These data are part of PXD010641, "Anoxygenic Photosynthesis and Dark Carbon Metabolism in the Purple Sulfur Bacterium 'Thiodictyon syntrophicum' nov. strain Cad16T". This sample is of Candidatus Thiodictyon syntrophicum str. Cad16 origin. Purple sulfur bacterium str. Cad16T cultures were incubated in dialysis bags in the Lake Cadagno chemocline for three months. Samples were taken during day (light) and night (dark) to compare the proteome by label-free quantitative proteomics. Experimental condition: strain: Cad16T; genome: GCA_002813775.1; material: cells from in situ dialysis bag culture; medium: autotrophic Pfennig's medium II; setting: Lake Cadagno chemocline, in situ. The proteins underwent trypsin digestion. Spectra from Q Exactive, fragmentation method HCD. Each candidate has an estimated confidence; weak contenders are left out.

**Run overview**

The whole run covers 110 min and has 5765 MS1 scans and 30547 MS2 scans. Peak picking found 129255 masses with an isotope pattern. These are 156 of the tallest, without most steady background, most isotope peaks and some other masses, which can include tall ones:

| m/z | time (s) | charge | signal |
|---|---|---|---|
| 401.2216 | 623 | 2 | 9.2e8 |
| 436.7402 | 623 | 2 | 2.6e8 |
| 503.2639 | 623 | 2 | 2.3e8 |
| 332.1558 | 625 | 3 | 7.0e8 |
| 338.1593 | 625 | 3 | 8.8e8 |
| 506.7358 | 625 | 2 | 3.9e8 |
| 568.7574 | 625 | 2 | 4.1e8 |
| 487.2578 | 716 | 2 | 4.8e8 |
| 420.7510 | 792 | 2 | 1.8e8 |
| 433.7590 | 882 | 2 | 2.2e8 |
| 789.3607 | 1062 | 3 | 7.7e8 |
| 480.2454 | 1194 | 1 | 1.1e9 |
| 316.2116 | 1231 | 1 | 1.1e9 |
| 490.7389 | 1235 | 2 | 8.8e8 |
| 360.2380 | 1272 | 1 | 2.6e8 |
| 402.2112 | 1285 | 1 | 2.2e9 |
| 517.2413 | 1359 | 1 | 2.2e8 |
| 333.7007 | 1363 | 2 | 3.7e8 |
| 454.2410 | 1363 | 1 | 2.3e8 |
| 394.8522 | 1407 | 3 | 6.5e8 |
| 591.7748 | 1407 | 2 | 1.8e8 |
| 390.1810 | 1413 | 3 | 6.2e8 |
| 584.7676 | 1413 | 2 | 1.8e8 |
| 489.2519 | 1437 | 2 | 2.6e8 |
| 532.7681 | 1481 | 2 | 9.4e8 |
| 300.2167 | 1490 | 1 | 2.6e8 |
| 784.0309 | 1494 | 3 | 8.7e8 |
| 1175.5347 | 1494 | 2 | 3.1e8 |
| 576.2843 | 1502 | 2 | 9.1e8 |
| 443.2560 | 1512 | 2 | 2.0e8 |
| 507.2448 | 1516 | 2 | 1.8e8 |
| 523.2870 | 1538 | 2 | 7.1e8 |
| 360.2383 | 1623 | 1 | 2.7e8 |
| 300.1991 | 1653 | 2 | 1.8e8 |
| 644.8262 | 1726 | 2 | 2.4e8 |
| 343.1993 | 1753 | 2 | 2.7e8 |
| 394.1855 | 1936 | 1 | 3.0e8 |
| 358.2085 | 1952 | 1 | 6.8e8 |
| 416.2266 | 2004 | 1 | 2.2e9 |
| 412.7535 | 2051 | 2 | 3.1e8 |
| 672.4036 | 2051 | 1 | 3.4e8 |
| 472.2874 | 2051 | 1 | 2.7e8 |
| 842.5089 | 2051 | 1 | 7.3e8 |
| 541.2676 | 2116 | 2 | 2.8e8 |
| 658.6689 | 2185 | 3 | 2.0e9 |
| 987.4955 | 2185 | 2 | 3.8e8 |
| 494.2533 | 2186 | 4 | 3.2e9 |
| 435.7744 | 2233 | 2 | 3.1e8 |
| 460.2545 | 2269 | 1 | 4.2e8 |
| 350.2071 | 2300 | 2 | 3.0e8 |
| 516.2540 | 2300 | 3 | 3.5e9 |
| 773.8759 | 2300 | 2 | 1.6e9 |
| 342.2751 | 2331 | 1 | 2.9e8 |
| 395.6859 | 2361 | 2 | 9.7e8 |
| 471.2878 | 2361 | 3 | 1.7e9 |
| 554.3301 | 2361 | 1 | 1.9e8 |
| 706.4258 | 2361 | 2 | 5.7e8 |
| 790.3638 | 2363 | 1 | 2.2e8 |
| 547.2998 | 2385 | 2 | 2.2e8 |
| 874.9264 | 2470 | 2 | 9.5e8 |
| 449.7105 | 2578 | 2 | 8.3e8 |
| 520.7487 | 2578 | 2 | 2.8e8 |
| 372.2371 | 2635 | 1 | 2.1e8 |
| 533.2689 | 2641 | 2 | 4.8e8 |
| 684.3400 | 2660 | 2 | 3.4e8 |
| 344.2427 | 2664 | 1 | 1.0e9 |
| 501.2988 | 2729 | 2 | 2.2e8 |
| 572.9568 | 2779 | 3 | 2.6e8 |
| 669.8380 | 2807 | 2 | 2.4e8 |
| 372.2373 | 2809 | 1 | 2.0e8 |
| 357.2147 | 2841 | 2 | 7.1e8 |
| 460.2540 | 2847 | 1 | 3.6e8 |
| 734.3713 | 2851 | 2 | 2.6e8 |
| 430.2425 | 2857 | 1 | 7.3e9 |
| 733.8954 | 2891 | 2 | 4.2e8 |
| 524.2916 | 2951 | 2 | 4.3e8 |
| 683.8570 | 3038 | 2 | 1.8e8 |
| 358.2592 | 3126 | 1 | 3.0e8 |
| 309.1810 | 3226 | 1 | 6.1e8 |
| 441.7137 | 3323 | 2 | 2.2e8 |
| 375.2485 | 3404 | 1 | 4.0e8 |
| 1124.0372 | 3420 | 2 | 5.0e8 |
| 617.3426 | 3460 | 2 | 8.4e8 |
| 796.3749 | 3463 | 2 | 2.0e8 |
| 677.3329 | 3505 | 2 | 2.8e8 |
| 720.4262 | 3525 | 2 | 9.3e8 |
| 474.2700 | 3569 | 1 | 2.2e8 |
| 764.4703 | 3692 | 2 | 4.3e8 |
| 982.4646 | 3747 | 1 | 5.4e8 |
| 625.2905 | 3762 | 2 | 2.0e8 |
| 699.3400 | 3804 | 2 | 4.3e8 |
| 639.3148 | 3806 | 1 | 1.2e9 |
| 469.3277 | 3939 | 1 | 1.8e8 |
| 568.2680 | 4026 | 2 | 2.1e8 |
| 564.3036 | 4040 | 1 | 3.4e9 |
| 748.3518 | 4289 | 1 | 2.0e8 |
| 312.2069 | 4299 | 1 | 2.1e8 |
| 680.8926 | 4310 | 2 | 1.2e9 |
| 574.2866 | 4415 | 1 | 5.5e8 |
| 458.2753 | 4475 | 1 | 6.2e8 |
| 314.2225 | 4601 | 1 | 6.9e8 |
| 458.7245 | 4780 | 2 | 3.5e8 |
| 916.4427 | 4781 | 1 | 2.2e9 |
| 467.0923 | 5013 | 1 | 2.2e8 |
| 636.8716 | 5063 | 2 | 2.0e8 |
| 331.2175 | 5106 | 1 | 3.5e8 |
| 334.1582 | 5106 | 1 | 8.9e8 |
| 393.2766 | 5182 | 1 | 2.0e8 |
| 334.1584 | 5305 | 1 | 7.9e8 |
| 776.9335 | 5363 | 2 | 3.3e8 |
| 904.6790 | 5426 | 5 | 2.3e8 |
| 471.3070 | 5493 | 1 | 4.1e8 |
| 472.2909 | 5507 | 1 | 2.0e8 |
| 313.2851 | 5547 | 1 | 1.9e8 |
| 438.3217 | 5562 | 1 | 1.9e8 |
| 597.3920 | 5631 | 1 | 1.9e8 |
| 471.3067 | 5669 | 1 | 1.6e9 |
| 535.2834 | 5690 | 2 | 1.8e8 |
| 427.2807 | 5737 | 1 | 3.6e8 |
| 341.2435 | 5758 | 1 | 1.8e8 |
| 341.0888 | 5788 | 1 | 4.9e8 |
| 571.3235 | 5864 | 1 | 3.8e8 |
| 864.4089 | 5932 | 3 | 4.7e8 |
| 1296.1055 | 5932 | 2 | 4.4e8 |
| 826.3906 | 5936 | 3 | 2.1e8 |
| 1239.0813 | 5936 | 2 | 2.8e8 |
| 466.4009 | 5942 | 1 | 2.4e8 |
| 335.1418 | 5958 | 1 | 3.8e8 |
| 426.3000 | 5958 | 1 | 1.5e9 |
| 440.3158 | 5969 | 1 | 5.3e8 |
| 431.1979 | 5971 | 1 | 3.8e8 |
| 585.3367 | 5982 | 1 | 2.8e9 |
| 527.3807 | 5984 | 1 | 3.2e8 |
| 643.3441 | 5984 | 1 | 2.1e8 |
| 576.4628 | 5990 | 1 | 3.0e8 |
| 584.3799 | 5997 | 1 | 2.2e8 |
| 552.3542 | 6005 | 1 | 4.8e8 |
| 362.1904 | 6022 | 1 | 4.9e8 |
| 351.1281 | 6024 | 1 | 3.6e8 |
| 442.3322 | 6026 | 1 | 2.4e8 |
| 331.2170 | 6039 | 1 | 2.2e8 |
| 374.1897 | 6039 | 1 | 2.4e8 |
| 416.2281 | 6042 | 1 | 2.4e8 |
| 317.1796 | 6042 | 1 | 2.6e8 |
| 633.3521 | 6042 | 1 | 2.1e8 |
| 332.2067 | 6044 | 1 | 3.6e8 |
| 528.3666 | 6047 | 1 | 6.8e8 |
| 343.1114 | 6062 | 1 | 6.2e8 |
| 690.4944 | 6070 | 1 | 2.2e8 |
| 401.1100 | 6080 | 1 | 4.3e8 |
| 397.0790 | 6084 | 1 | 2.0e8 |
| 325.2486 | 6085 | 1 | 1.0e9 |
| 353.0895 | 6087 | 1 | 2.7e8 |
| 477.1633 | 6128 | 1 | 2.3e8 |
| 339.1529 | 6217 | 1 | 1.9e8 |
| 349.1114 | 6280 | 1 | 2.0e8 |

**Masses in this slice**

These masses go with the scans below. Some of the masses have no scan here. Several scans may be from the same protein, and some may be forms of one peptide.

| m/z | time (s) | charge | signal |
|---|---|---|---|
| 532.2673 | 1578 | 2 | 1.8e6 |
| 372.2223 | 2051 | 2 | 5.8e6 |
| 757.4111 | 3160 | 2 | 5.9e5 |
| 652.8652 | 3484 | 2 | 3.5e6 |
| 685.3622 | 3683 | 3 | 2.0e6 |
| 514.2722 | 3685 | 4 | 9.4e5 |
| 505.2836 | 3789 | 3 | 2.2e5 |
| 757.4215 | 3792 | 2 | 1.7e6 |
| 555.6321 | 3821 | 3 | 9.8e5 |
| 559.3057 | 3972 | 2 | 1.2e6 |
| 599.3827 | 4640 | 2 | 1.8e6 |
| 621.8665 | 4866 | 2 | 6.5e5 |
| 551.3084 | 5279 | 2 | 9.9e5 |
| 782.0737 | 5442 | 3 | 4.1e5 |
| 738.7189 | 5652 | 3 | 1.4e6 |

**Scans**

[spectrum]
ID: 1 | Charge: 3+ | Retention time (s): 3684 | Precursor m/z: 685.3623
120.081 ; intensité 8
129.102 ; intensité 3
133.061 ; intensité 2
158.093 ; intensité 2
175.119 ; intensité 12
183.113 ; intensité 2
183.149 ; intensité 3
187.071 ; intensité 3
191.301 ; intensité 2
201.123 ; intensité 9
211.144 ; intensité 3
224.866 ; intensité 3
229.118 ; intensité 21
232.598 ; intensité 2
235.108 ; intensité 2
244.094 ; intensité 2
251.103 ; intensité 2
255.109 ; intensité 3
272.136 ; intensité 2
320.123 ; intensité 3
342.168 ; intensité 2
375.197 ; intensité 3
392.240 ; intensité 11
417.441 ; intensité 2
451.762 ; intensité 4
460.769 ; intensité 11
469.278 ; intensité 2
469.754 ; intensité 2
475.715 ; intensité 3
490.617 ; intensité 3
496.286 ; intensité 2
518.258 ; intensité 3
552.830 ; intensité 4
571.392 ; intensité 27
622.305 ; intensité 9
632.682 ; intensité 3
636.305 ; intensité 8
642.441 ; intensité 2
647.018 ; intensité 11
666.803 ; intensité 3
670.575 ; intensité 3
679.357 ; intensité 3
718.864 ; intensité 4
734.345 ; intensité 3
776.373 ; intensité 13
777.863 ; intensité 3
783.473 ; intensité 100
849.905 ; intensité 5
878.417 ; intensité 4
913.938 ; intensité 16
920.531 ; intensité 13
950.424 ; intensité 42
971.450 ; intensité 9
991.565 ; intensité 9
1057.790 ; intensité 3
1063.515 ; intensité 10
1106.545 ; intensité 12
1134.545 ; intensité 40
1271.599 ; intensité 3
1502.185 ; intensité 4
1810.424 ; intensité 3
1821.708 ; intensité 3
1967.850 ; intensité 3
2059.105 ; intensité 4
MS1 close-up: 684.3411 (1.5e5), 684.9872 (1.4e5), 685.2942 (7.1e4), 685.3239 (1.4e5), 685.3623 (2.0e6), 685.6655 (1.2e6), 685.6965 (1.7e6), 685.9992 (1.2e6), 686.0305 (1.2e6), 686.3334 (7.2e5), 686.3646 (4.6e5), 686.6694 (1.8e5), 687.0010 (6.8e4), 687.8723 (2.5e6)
Match: DRYEVASEIAHPDAILVR (near certain, 99%)
Peak labels: 175.119 = y(1); 571.392 = y(5); 783.473 = y(7); 392.240 = y(7)^2; 920.531 = y(8); 460.769 = y(8)^2; 991.565 = y(9); 496.286 = y(9)^2; 552.830 = y(10)^2; 647.018 = y(17)^3; 272.136 = b(2); 734.345 = b(6); 950.424 = b(8); 475.715 = b(8)^2; 1063.515 = b(9); 1134.545 = b(10); 1271.599 = b(11); 636.305 = b(11)^2; 777.863 = b(14)^2; 158.093 = y(1)-17; 451.762 = y(8)-18^2; 255.109 = b(2)-17; 1106.545 = a(10); 679.357 = precursor-18^3; 187.071 = int(DA); 201.123 = int(EV-28); 229.118 = int(EV)

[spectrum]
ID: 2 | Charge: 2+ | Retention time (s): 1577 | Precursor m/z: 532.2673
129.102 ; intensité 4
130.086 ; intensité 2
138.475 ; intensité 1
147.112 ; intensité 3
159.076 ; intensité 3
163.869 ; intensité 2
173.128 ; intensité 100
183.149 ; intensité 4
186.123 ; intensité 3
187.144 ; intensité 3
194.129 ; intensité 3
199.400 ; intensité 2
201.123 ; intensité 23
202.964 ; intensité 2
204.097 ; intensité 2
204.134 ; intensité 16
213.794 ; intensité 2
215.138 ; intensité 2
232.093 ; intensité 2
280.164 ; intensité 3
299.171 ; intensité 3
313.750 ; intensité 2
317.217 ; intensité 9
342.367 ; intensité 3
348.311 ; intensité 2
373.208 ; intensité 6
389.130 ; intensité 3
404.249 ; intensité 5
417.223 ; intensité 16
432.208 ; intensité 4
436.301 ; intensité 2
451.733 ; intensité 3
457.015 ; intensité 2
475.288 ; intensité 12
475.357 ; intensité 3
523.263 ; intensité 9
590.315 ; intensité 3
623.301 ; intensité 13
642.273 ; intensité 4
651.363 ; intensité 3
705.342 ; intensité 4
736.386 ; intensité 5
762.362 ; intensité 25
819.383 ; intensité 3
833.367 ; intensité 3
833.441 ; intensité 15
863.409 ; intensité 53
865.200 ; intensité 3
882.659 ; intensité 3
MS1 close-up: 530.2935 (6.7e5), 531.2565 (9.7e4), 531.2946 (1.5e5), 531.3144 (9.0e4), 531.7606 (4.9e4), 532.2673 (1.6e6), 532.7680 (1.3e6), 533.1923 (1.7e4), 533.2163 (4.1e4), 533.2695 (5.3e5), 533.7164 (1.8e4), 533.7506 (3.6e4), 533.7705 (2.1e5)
Match: SLTGDDASIGK (near certain, 99%)
Peak labels: 147.112 = y(1); 204.134 = y(2); 317.217 = y(3); 404.249 = y(4); 475.288 = y(5); 590.315 = y(6); 705.342 = y(7); 762.362 = y(8); 863.409 = y(9); 432.208 = y(9)^2; 201.123 = b(2); 129.102 = y(1)-18; 130.086 = y(1)-17; 186.123 = y(2)-18; 642.273 = b(7)-18; 173.128 = a(2); 523.263 = precursor-18^2; 159.076 = int(TG); 187.144 = int(LT-28); 215.138 = int(LT); 389.130 = int(TGDD)

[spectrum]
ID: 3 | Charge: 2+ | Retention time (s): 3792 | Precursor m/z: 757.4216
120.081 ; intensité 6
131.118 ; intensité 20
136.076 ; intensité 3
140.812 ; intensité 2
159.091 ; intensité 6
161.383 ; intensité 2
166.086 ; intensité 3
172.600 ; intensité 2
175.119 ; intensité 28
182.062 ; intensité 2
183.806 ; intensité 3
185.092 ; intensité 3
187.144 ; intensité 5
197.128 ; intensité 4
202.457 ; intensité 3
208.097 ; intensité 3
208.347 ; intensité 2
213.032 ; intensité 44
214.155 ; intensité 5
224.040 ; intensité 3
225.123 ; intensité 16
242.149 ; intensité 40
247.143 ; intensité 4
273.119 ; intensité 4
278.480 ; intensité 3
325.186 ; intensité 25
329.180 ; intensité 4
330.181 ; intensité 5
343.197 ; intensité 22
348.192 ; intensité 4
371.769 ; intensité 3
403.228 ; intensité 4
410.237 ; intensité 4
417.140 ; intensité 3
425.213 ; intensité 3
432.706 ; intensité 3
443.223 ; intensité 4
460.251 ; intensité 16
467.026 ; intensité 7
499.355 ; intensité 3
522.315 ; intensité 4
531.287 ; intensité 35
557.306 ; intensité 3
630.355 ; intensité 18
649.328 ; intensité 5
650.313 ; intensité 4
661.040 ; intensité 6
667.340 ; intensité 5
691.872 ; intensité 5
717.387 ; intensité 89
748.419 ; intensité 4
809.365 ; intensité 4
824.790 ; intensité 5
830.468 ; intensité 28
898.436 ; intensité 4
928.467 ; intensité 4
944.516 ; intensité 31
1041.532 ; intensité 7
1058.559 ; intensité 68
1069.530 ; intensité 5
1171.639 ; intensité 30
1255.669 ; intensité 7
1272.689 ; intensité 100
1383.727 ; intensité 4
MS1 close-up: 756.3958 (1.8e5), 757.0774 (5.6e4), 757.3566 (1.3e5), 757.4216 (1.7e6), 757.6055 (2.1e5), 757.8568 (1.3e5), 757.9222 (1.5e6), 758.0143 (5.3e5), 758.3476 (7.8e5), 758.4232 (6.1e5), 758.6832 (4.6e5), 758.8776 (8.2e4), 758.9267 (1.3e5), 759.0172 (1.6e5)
Match: IQTLNNISVAGLDR (near certain, 99%)
Peak labels: 175.119 = y(1); 403.228 = y(3); 460.251 = y(4); 531.287 = y(5); 630.355 = y(6); 717.387 = y(7); 830.468 = y(8); 944.516 = y(9); 1058.559 = y(10); 1171.639 = y(11); 1272.689 = y(12); 242.149 = b(2); 343.197 = b(3); 273.119 = y(2)-17; 443.223 = y(4)-17; 1041.532 = y(10)-17; 1255.669 = y(12)-17; 1383.727 = y(13)-17; 691.872 = y(13)-18^2; 225.123 = b(2)-17; 325.186 = b(3)-18; 667.340 = b(6)-17; 214.155 = a(2); 748.419 = precursor-18^2; 329.180 = int(TLN)

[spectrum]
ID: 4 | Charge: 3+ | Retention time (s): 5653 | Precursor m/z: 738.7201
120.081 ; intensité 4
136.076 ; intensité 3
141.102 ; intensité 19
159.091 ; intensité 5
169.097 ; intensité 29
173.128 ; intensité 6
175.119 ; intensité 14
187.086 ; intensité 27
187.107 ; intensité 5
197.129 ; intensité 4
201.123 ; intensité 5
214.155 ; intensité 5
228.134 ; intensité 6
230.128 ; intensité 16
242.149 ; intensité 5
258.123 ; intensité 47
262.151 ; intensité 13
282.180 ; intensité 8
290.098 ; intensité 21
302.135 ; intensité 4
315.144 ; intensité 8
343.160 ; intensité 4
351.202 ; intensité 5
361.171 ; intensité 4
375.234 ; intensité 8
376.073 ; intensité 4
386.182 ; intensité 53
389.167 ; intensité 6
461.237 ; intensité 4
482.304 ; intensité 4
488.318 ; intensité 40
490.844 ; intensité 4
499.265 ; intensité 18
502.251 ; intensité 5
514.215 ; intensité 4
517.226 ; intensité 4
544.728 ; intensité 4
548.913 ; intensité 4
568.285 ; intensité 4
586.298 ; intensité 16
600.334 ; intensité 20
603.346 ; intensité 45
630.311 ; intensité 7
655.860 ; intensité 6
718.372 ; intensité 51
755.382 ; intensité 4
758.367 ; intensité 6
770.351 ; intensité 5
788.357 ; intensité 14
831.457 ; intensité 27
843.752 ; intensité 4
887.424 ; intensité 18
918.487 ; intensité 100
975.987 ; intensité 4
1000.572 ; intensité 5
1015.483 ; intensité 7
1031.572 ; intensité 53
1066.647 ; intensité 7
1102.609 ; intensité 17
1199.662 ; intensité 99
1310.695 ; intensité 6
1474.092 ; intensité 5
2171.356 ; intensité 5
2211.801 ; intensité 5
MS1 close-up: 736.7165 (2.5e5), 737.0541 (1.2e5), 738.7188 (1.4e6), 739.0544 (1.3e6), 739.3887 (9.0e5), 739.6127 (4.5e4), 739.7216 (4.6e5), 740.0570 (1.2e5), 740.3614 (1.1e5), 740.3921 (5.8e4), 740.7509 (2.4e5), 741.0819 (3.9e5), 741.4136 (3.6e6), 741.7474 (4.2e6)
Match: AWQLSSDVQPALSIDDLLSR (near certain, 99%)
Peak labels: 175.119 = y(1); 262.151 = y(2); 375.234 = y(3); 488.318 = y(4); 603.346 = y(5); 718.372 = y(6); 831.457 = y(7); 918.487 = y(8); 1031.572 = y(9); 1102.609 = y(10); 1199.662 = y(11); 600.334 = y(11)^2; 258.123 = b(2); 386.182 = b(3); 499.265 = b(4); 586.298 = b(5); 788.357 = b(7); 887.424 = b(8); 1015.483 = b(9); 1310.695 = y(12)-17; 568.285 = b(5)-18; 770.351 = b(7)-18; 230.128 = a(2); 141.102 = int(PA-28); 169.097 = int(PA); 173.128 = int(LS-28); 201.123 = int(LS); 214.155 = int(QL-28); 228.134 = int(VQ); 242.149 = int(QL); 282.180 = int(PAL); 290.098 = int(SSD); 302.135 = int(SDV); 315.144 = int(WQ); 343.160 = int(DVQ); 389.167 = int(SSDV); 159.091 = W immonium

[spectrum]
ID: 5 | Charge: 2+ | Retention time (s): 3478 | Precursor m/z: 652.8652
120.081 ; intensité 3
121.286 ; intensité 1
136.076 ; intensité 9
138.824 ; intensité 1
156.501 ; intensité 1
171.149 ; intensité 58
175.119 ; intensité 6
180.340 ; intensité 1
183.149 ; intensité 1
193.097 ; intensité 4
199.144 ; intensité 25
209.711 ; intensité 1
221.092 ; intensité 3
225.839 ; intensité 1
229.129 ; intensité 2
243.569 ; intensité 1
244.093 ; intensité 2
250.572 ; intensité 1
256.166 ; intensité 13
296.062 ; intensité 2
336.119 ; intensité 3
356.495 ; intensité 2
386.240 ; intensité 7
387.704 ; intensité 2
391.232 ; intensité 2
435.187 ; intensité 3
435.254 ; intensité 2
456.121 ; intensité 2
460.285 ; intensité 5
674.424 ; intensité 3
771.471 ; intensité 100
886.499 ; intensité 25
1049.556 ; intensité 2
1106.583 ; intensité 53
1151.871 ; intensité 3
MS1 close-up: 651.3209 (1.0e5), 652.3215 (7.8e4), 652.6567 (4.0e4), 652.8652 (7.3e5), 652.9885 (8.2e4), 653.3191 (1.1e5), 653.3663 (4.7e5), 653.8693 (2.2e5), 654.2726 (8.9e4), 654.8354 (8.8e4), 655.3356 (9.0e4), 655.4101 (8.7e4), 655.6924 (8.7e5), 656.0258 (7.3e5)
Match: VVGYDPTITIAR (near certain, 99%)
Peak labels: 175.119 = y(1); 460.285 = y(4); 674.424 = y(6); 771.471 = y(7); 386.240 = y(7)^2; 886.499 = y(8); 1049.556 = y(9); 1106.583 = y(10); 199.144 = b(2); 256.166 = b(3); 229.129 = y(2)-17; 171.149 = a(2); 193.097 = int(GY-28); 221.092 = int(GY); 336.119 = int(GYD); 435.187 = int(VGYD); 136.076 = Y immonium

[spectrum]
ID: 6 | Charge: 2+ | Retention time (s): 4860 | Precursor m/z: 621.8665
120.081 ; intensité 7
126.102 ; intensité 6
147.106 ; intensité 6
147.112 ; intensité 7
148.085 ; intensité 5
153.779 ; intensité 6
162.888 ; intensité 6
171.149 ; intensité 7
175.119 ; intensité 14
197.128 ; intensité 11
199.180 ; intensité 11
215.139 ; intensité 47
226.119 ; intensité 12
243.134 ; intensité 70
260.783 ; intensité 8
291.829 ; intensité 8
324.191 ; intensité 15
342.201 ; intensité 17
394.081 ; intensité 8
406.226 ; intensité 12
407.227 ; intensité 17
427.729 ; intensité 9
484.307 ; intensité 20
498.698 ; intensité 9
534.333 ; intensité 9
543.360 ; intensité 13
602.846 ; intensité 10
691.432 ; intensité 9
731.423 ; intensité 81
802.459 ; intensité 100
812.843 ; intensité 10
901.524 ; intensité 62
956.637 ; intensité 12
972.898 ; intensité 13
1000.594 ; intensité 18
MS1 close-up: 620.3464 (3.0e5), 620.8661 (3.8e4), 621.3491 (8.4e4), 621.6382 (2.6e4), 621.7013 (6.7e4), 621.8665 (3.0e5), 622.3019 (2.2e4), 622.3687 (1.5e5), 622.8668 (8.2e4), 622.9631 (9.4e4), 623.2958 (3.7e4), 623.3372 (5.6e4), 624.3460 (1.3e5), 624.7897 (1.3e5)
Match: ELVVAGMLIAAR (near certain, 99%)
Peak labels: 175.119 = y(1); 543.360 = y(5); 731.423 = y(7); 802.459 = y(8); 901.524 = y(9); 1000.594 = y(10); 243.134 = b(2); 342.201 = b(3); 324.191 = b(3)-18; 215.139 = a(2)

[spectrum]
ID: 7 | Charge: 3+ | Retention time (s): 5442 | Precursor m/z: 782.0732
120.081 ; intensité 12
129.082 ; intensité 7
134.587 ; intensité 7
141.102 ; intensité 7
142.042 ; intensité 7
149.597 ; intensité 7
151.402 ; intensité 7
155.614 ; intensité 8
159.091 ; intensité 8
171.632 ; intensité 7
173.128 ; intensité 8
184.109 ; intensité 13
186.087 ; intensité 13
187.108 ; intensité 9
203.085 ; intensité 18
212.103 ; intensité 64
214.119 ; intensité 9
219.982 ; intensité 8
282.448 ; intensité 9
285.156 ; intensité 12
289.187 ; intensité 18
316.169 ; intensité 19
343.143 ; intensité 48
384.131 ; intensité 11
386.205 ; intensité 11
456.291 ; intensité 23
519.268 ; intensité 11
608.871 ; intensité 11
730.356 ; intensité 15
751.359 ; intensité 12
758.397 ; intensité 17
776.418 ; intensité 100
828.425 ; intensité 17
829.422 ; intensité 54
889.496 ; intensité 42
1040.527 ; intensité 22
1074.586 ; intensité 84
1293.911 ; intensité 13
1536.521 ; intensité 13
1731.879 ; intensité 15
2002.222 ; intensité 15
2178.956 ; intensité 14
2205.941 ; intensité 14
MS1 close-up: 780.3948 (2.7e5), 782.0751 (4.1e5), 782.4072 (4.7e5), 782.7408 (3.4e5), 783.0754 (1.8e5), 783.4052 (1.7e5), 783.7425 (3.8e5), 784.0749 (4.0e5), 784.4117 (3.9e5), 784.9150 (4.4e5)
Match: MAIVNSNVPNMVGQISTDLAAAK (very likely, 90%)
Peak labels: 289.187 = y(3); 776.418 = y(8); 889.496 = y(9); 1074.586 = y(11); 758.397 = y(15)^2; 203.085 = b(2); 316.169 = b(3); 730.356 = b(7); 829.422 = b(8); 1040.527 = b(10); 184.109 = int(PN-28); 186.087 = int(GQ); 212.103 = int(PN); 214.119 = int(VN); 285.156 = int(VGQ); 343.143 = int(PNM); 386.205 = int(GQIS)

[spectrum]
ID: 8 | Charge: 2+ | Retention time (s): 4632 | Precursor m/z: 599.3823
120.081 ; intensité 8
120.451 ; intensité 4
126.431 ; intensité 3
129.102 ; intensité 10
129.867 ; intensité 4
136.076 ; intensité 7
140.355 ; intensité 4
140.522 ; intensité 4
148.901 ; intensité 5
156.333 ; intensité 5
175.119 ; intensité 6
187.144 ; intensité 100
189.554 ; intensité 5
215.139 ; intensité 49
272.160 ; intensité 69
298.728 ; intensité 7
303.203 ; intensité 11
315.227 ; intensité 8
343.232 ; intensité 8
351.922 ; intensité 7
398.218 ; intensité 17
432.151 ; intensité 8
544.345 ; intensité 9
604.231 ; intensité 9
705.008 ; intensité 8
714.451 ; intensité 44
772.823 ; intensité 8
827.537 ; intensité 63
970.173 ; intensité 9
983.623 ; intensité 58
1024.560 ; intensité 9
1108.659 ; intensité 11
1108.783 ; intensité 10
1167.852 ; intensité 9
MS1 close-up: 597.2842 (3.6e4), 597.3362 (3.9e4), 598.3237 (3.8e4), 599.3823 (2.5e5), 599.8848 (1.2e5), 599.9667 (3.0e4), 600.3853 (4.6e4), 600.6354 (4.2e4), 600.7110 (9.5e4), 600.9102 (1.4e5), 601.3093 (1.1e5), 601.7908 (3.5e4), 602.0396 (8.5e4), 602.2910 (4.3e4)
Match: TLGVIGLGAIGVK (near certain, 99%)
Peak labels: 303.203 = y(3); 544.345 = y(6); 714.451 = y(8); 827.537 = y(9); 983.623 = y(11); 215.139 = b(2); 272.160 = b(3); 129.102 = y(1)-18; 187.144 = a(2)

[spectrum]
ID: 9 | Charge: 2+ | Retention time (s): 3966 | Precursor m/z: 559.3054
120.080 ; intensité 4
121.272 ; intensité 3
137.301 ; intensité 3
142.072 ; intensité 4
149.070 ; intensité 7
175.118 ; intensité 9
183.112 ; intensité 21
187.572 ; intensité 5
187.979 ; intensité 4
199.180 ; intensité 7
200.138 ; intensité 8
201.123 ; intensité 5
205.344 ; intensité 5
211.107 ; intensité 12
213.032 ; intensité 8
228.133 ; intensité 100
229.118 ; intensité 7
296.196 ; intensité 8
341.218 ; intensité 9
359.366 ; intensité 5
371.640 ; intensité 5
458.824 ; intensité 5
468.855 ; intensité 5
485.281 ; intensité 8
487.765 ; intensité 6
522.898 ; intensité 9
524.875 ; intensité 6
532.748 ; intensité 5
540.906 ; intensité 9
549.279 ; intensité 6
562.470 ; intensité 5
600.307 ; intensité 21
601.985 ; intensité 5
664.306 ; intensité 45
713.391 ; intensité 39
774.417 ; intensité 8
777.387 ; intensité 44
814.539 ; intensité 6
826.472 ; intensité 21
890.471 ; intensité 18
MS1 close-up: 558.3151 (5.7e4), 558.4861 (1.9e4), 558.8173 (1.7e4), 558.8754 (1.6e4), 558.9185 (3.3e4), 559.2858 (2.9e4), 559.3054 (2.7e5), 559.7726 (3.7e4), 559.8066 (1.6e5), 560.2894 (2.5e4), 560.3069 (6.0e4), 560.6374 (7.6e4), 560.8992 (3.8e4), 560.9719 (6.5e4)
Match: LNILDM(ox)LNR (near certain, 99%)
Peak labels: 175.118 = y(1); 549.279 = y(4); 664.306 = y(5); 777.387 = y(6); 890.471 = y(7); 228.133 = b(2); 341.218 = b(3); 485.281 = y(4)-64; 600.307 = y(5)-64; 713.391 = y(6)-64; 826.472 = y(7)-64; 211.107 = b(2)-17; 200.138 = a(2); 201.123 = int(LD-28); 229.118 = int(LD)

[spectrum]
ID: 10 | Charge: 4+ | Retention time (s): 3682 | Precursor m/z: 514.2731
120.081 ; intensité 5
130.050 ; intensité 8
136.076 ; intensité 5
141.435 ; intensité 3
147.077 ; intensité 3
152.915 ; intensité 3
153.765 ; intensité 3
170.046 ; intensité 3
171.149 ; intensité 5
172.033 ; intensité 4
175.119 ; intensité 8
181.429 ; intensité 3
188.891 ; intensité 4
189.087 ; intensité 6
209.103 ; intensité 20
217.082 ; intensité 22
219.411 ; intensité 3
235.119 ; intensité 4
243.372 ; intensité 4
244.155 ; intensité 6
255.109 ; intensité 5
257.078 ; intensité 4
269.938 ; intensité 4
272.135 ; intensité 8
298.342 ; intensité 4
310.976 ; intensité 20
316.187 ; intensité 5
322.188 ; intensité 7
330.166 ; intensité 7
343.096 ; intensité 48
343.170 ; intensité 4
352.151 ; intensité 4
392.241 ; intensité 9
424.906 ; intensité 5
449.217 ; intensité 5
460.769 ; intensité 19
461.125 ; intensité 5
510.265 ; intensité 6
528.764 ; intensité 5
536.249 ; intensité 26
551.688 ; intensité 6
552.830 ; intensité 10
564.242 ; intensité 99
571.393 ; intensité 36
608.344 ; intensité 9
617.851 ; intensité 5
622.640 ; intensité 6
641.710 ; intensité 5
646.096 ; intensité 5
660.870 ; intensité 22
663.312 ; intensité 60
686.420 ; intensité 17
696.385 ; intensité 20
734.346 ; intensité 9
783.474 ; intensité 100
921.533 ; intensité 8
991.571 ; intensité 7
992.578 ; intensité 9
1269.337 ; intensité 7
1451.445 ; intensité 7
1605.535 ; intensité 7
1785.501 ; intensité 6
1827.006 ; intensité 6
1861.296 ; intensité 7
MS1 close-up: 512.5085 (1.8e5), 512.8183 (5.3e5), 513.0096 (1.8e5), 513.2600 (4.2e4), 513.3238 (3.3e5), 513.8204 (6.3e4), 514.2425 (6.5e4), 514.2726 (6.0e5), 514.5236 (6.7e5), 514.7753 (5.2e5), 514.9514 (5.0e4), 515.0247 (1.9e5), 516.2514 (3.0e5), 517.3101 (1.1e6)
Same neutral mass as scan 1, in a different charge state and at about the same time. Recurring here: that scan's b(6), y(1), y(5), y(7), y(7)^2, y(8)^2, y(9) and y(10)^2.
Match: DRYEVASEIAHPDAILVR (near certain, 99%)
Peak labels: 175.119 = y(1); 571.393 = y(5); 686.420 = y(6); 783.474 = y(7); 392.241 = y(7)^2; 460.769 = y(8)^2; 991.571 = y(9); 552.830 = y(10)^2; 660.870 = y(12)^2; 696.385 = y(13)^2; 272.135 = b(2); 564.242 = b(4); 663.312 = b(5); 734.346 = b(6); 608.344 = y(11)-18^2; 255.109 = b(2)-17; 536.249 = a(4); 189.087 = int(SE-28); 209.103 = int(AH); 217.082 = int(SE); 235.119 = int(HP); 322.188 = int(IAH); 330.166 = int(SEI); 449.217 = int(RYE); 136.076 = Y immonium

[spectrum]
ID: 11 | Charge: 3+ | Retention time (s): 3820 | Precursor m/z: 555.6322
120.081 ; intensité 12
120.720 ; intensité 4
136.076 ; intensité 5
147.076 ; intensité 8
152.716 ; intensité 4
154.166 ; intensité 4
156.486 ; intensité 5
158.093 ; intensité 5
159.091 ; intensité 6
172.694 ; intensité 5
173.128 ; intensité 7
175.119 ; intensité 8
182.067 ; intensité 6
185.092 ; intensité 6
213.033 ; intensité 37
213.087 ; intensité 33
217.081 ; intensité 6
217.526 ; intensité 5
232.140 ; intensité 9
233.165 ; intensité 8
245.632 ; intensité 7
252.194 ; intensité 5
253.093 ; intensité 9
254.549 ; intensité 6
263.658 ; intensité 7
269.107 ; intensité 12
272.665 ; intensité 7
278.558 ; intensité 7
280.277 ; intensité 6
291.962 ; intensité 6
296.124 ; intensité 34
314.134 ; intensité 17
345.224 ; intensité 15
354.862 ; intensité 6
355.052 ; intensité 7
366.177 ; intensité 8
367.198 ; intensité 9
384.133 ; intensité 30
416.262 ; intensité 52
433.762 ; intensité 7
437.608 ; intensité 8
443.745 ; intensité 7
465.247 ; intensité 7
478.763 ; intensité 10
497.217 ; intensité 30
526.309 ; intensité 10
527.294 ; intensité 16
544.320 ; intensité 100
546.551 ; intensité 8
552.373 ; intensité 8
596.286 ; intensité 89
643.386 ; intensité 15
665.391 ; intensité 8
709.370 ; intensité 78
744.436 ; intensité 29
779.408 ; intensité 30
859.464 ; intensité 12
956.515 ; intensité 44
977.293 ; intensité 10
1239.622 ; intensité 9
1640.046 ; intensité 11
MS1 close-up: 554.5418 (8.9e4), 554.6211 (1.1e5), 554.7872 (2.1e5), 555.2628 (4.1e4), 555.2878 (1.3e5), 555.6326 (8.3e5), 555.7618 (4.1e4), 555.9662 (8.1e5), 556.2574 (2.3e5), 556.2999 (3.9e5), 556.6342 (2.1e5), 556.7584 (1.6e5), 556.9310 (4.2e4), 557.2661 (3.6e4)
Match: MHDLVIPDTVQAIGR (near certain, 99%)
Peak labels: 175.119 = y(1); 232.140 = y(2); 345.224 = y(3); 416.262 = y(4); 544.320 = y(5); 272.665 = y(5)^2; 643.386 = y(6); 744.436 = y(7); 859.464 = y(8); 956.515 = y(9); 478.763 = y(9)^2; 269.107 = b(2); 384.133 = b(3); 497.217 = b(4); 596.286 = b(5); 709.370 = b(6); 158.093 = y(1)-17; 527.294 = y(5)-17; 185.092 = int(PD-28); 213.087 = int(PD); 217.081 = int(DT); 253.093 = int(HD); 296.124 = int(PDT-18); 314.134 = int(PDT); 366.177 = int(HDL); 465.247 = int(HDLV)

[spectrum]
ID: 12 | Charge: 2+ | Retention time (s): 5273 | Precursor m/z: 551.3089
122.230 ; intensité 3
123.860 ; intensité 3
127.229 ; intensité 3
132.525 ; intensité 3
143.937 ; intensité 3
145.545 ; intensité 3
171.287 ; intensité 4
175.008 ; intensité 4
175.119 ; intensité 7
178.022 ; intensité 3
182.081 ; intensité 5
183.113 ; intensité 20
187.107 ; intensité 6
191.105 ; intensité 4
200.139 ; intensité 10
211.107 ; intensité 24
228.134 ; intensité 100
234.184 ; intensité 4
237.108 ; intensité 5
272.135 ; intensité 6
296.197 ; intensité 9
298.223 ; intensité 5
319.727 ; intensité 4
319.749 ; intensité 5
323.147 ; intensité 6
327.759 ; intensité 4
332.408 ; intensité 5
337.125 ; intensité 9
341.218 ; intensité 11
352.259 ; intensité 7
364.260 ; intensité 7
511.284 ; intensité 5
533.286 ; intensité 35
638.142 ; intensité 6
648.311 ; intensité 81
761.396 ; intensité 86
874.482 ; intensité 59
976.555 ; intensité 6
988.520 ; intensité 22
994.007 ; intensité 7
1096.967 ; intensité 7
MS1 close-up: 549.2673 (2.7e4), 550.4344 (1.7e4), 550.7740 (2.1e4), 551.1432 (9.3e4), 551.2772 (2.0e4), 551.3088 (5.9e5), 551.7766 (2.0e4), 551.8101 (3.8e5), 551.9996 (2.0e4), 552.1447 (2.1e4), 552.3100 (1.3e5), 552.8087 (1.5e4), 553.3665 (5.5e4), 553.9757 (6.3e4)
Against scan 9, this peptide measures about 15.99 Da lighter. Shared peaks include that scan's b(2), b(3) and y(1). Moved by the same mass: that scan's y(4) to 533.286, y(5) to 648.311, y(6) to 761.396, y(7) to 874.482.
Match: LNILDMLNR (near certain, 99%)
Peak labels: 175.119 = y(1); 533.286 = y(4); 648.311 = y(5); 761.396 = y(6); 874.482 = y(7); 988.520 = y(8); 228.134 = b(2); 341.218 = b(3); 272.135 = y(2)-17; 211.107 = b(2)-17; 200.139 = a(2)

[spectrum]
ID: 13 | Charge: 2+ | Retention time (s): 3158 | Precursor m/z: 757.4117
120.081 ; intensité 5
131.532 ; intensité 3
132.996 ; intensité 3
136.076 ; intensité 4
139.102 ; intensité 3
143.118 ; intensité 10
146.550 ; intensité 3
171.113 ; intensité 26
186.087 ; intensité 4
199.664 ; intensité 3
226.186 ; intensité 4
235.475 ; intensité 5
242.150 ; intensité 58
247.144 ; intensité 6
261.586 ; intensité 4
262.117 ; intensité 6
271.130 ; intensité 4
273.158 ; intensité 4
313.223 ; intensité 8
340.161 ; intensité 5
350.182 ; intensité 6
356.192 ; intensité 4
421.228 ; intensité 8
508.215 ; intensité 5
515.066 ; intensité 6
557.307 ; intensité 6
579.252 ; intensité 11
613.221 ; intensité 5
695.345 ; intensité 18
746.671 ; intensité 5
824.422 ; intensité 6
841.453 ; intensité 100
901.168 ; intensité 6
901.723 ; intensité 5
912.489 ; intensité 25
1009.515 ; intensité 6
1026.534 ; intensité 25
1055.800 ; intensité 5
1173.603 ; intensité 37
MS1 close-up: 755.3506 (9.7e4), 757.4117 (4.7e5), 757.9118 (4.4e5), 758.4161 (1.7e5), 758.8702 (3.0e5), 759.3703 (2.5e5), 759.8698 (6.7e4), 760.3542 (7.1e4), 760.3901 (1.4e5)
Match: GIAVFNAPGANANAVK (very likely, 90%)
Peak labels: 841.453 = y(9); 421.228 = y(9)^2; 912.489 = y(10); 1026.534 = y(11); 1173.603 = y(12); 171.113 = b(2); 242.150 = b(3); 824.422 = y(9)-17; 1009.515 = y(11)-17; 143.118 = a(2); 186.087 = int(NA); 247.144 = int(VF); 262.117 = int(FN); 340.161 = int(NAPG); 356.192 = int(ANAV); 120.081 = F immonium

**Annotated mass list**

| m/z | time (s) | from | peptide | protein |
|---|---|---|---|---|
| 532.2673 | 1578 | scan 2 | SLTGDDASIGK | 3-phosphoglycerate dehydrogenase (A0A2K8UC20) |
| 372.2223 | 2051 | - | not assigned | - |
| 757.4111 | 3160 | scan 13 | GIAVFNAPGANANAVK | 3-phosphoglycerate dehydrogenase (A0A2K8UC20) |
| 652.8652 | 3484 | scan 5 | VVGYDPTITIAR | 3-phosphoglycerate dehydrogenase (A0A2K8UC20) |
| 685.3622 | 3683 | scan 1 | DRYEVASEIAHPDAILVR | 3-phosphoglycerate dehydrogenase (A0A2K8UC20) |
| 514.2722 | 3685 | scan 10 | DRYEVASEIAHPDAILVR | 3-phosphoglycerate dehydrogenase (A0A2K8UC20) |
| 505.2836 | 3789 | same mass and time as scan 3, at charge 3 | IQTLNNISVAGLDR | 3-phosphoglycerate dehydrogenase (A0A2K8UC20) |
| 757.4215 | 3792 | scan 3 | IQTLNNISVAGLDR | 3-phosphoglycerate dehydrogenase (A0A2K8UC20) |
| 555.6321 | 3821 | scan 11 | MHDLVIPDTVQAIGR | 3-phosphoglycerate dehydrogenase (A0A2K8UC20) |
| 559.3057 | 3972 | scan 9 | LNILDM(ox)LNR | 3-phosphoglycerate dehydrogenase (A0A2K8UC20) |
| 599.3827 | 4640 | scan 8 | TLGVIGLGAIGVK | 3-phosphoglycerate dehydrogenase (A0A2K8UC20) |
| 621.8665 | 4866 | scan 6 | ELVVAGMLIAAR | 3-phosphoglycerate dehydrogenase (A0A2K8UC20) |
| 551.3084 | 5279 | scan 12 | LNILDMLNR | 3-phosphoglycerate dehydrogenase (A0A2K8UC20) |
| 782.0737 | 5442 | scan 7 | MAIVNSNVPNMVGQISTDLAAAK | 3-phosphoglycerate dehydrogenase (A0A2K8UC20) |
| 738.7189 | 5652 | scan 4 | AWQLSSDVQPALSIDDLLSR | 3-phosphoglycerate dehydrogenase (A0A2K8UC20) |

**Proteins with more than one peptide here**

- Scans 1, 2, 3, 4, 5, 6, 7, 8, 9, 10, 11, 12 and 13: 11 peptides of 3-phosphoglycerate dehydrogenase (THSYN_20680, A0A2K8UC20, Candidatus Thiodictyon). These scans cover residues 4-17, 21-38, 42-56, 73-100, 111-121, 139-151, 163-194 and 320-351 of its 389 residues.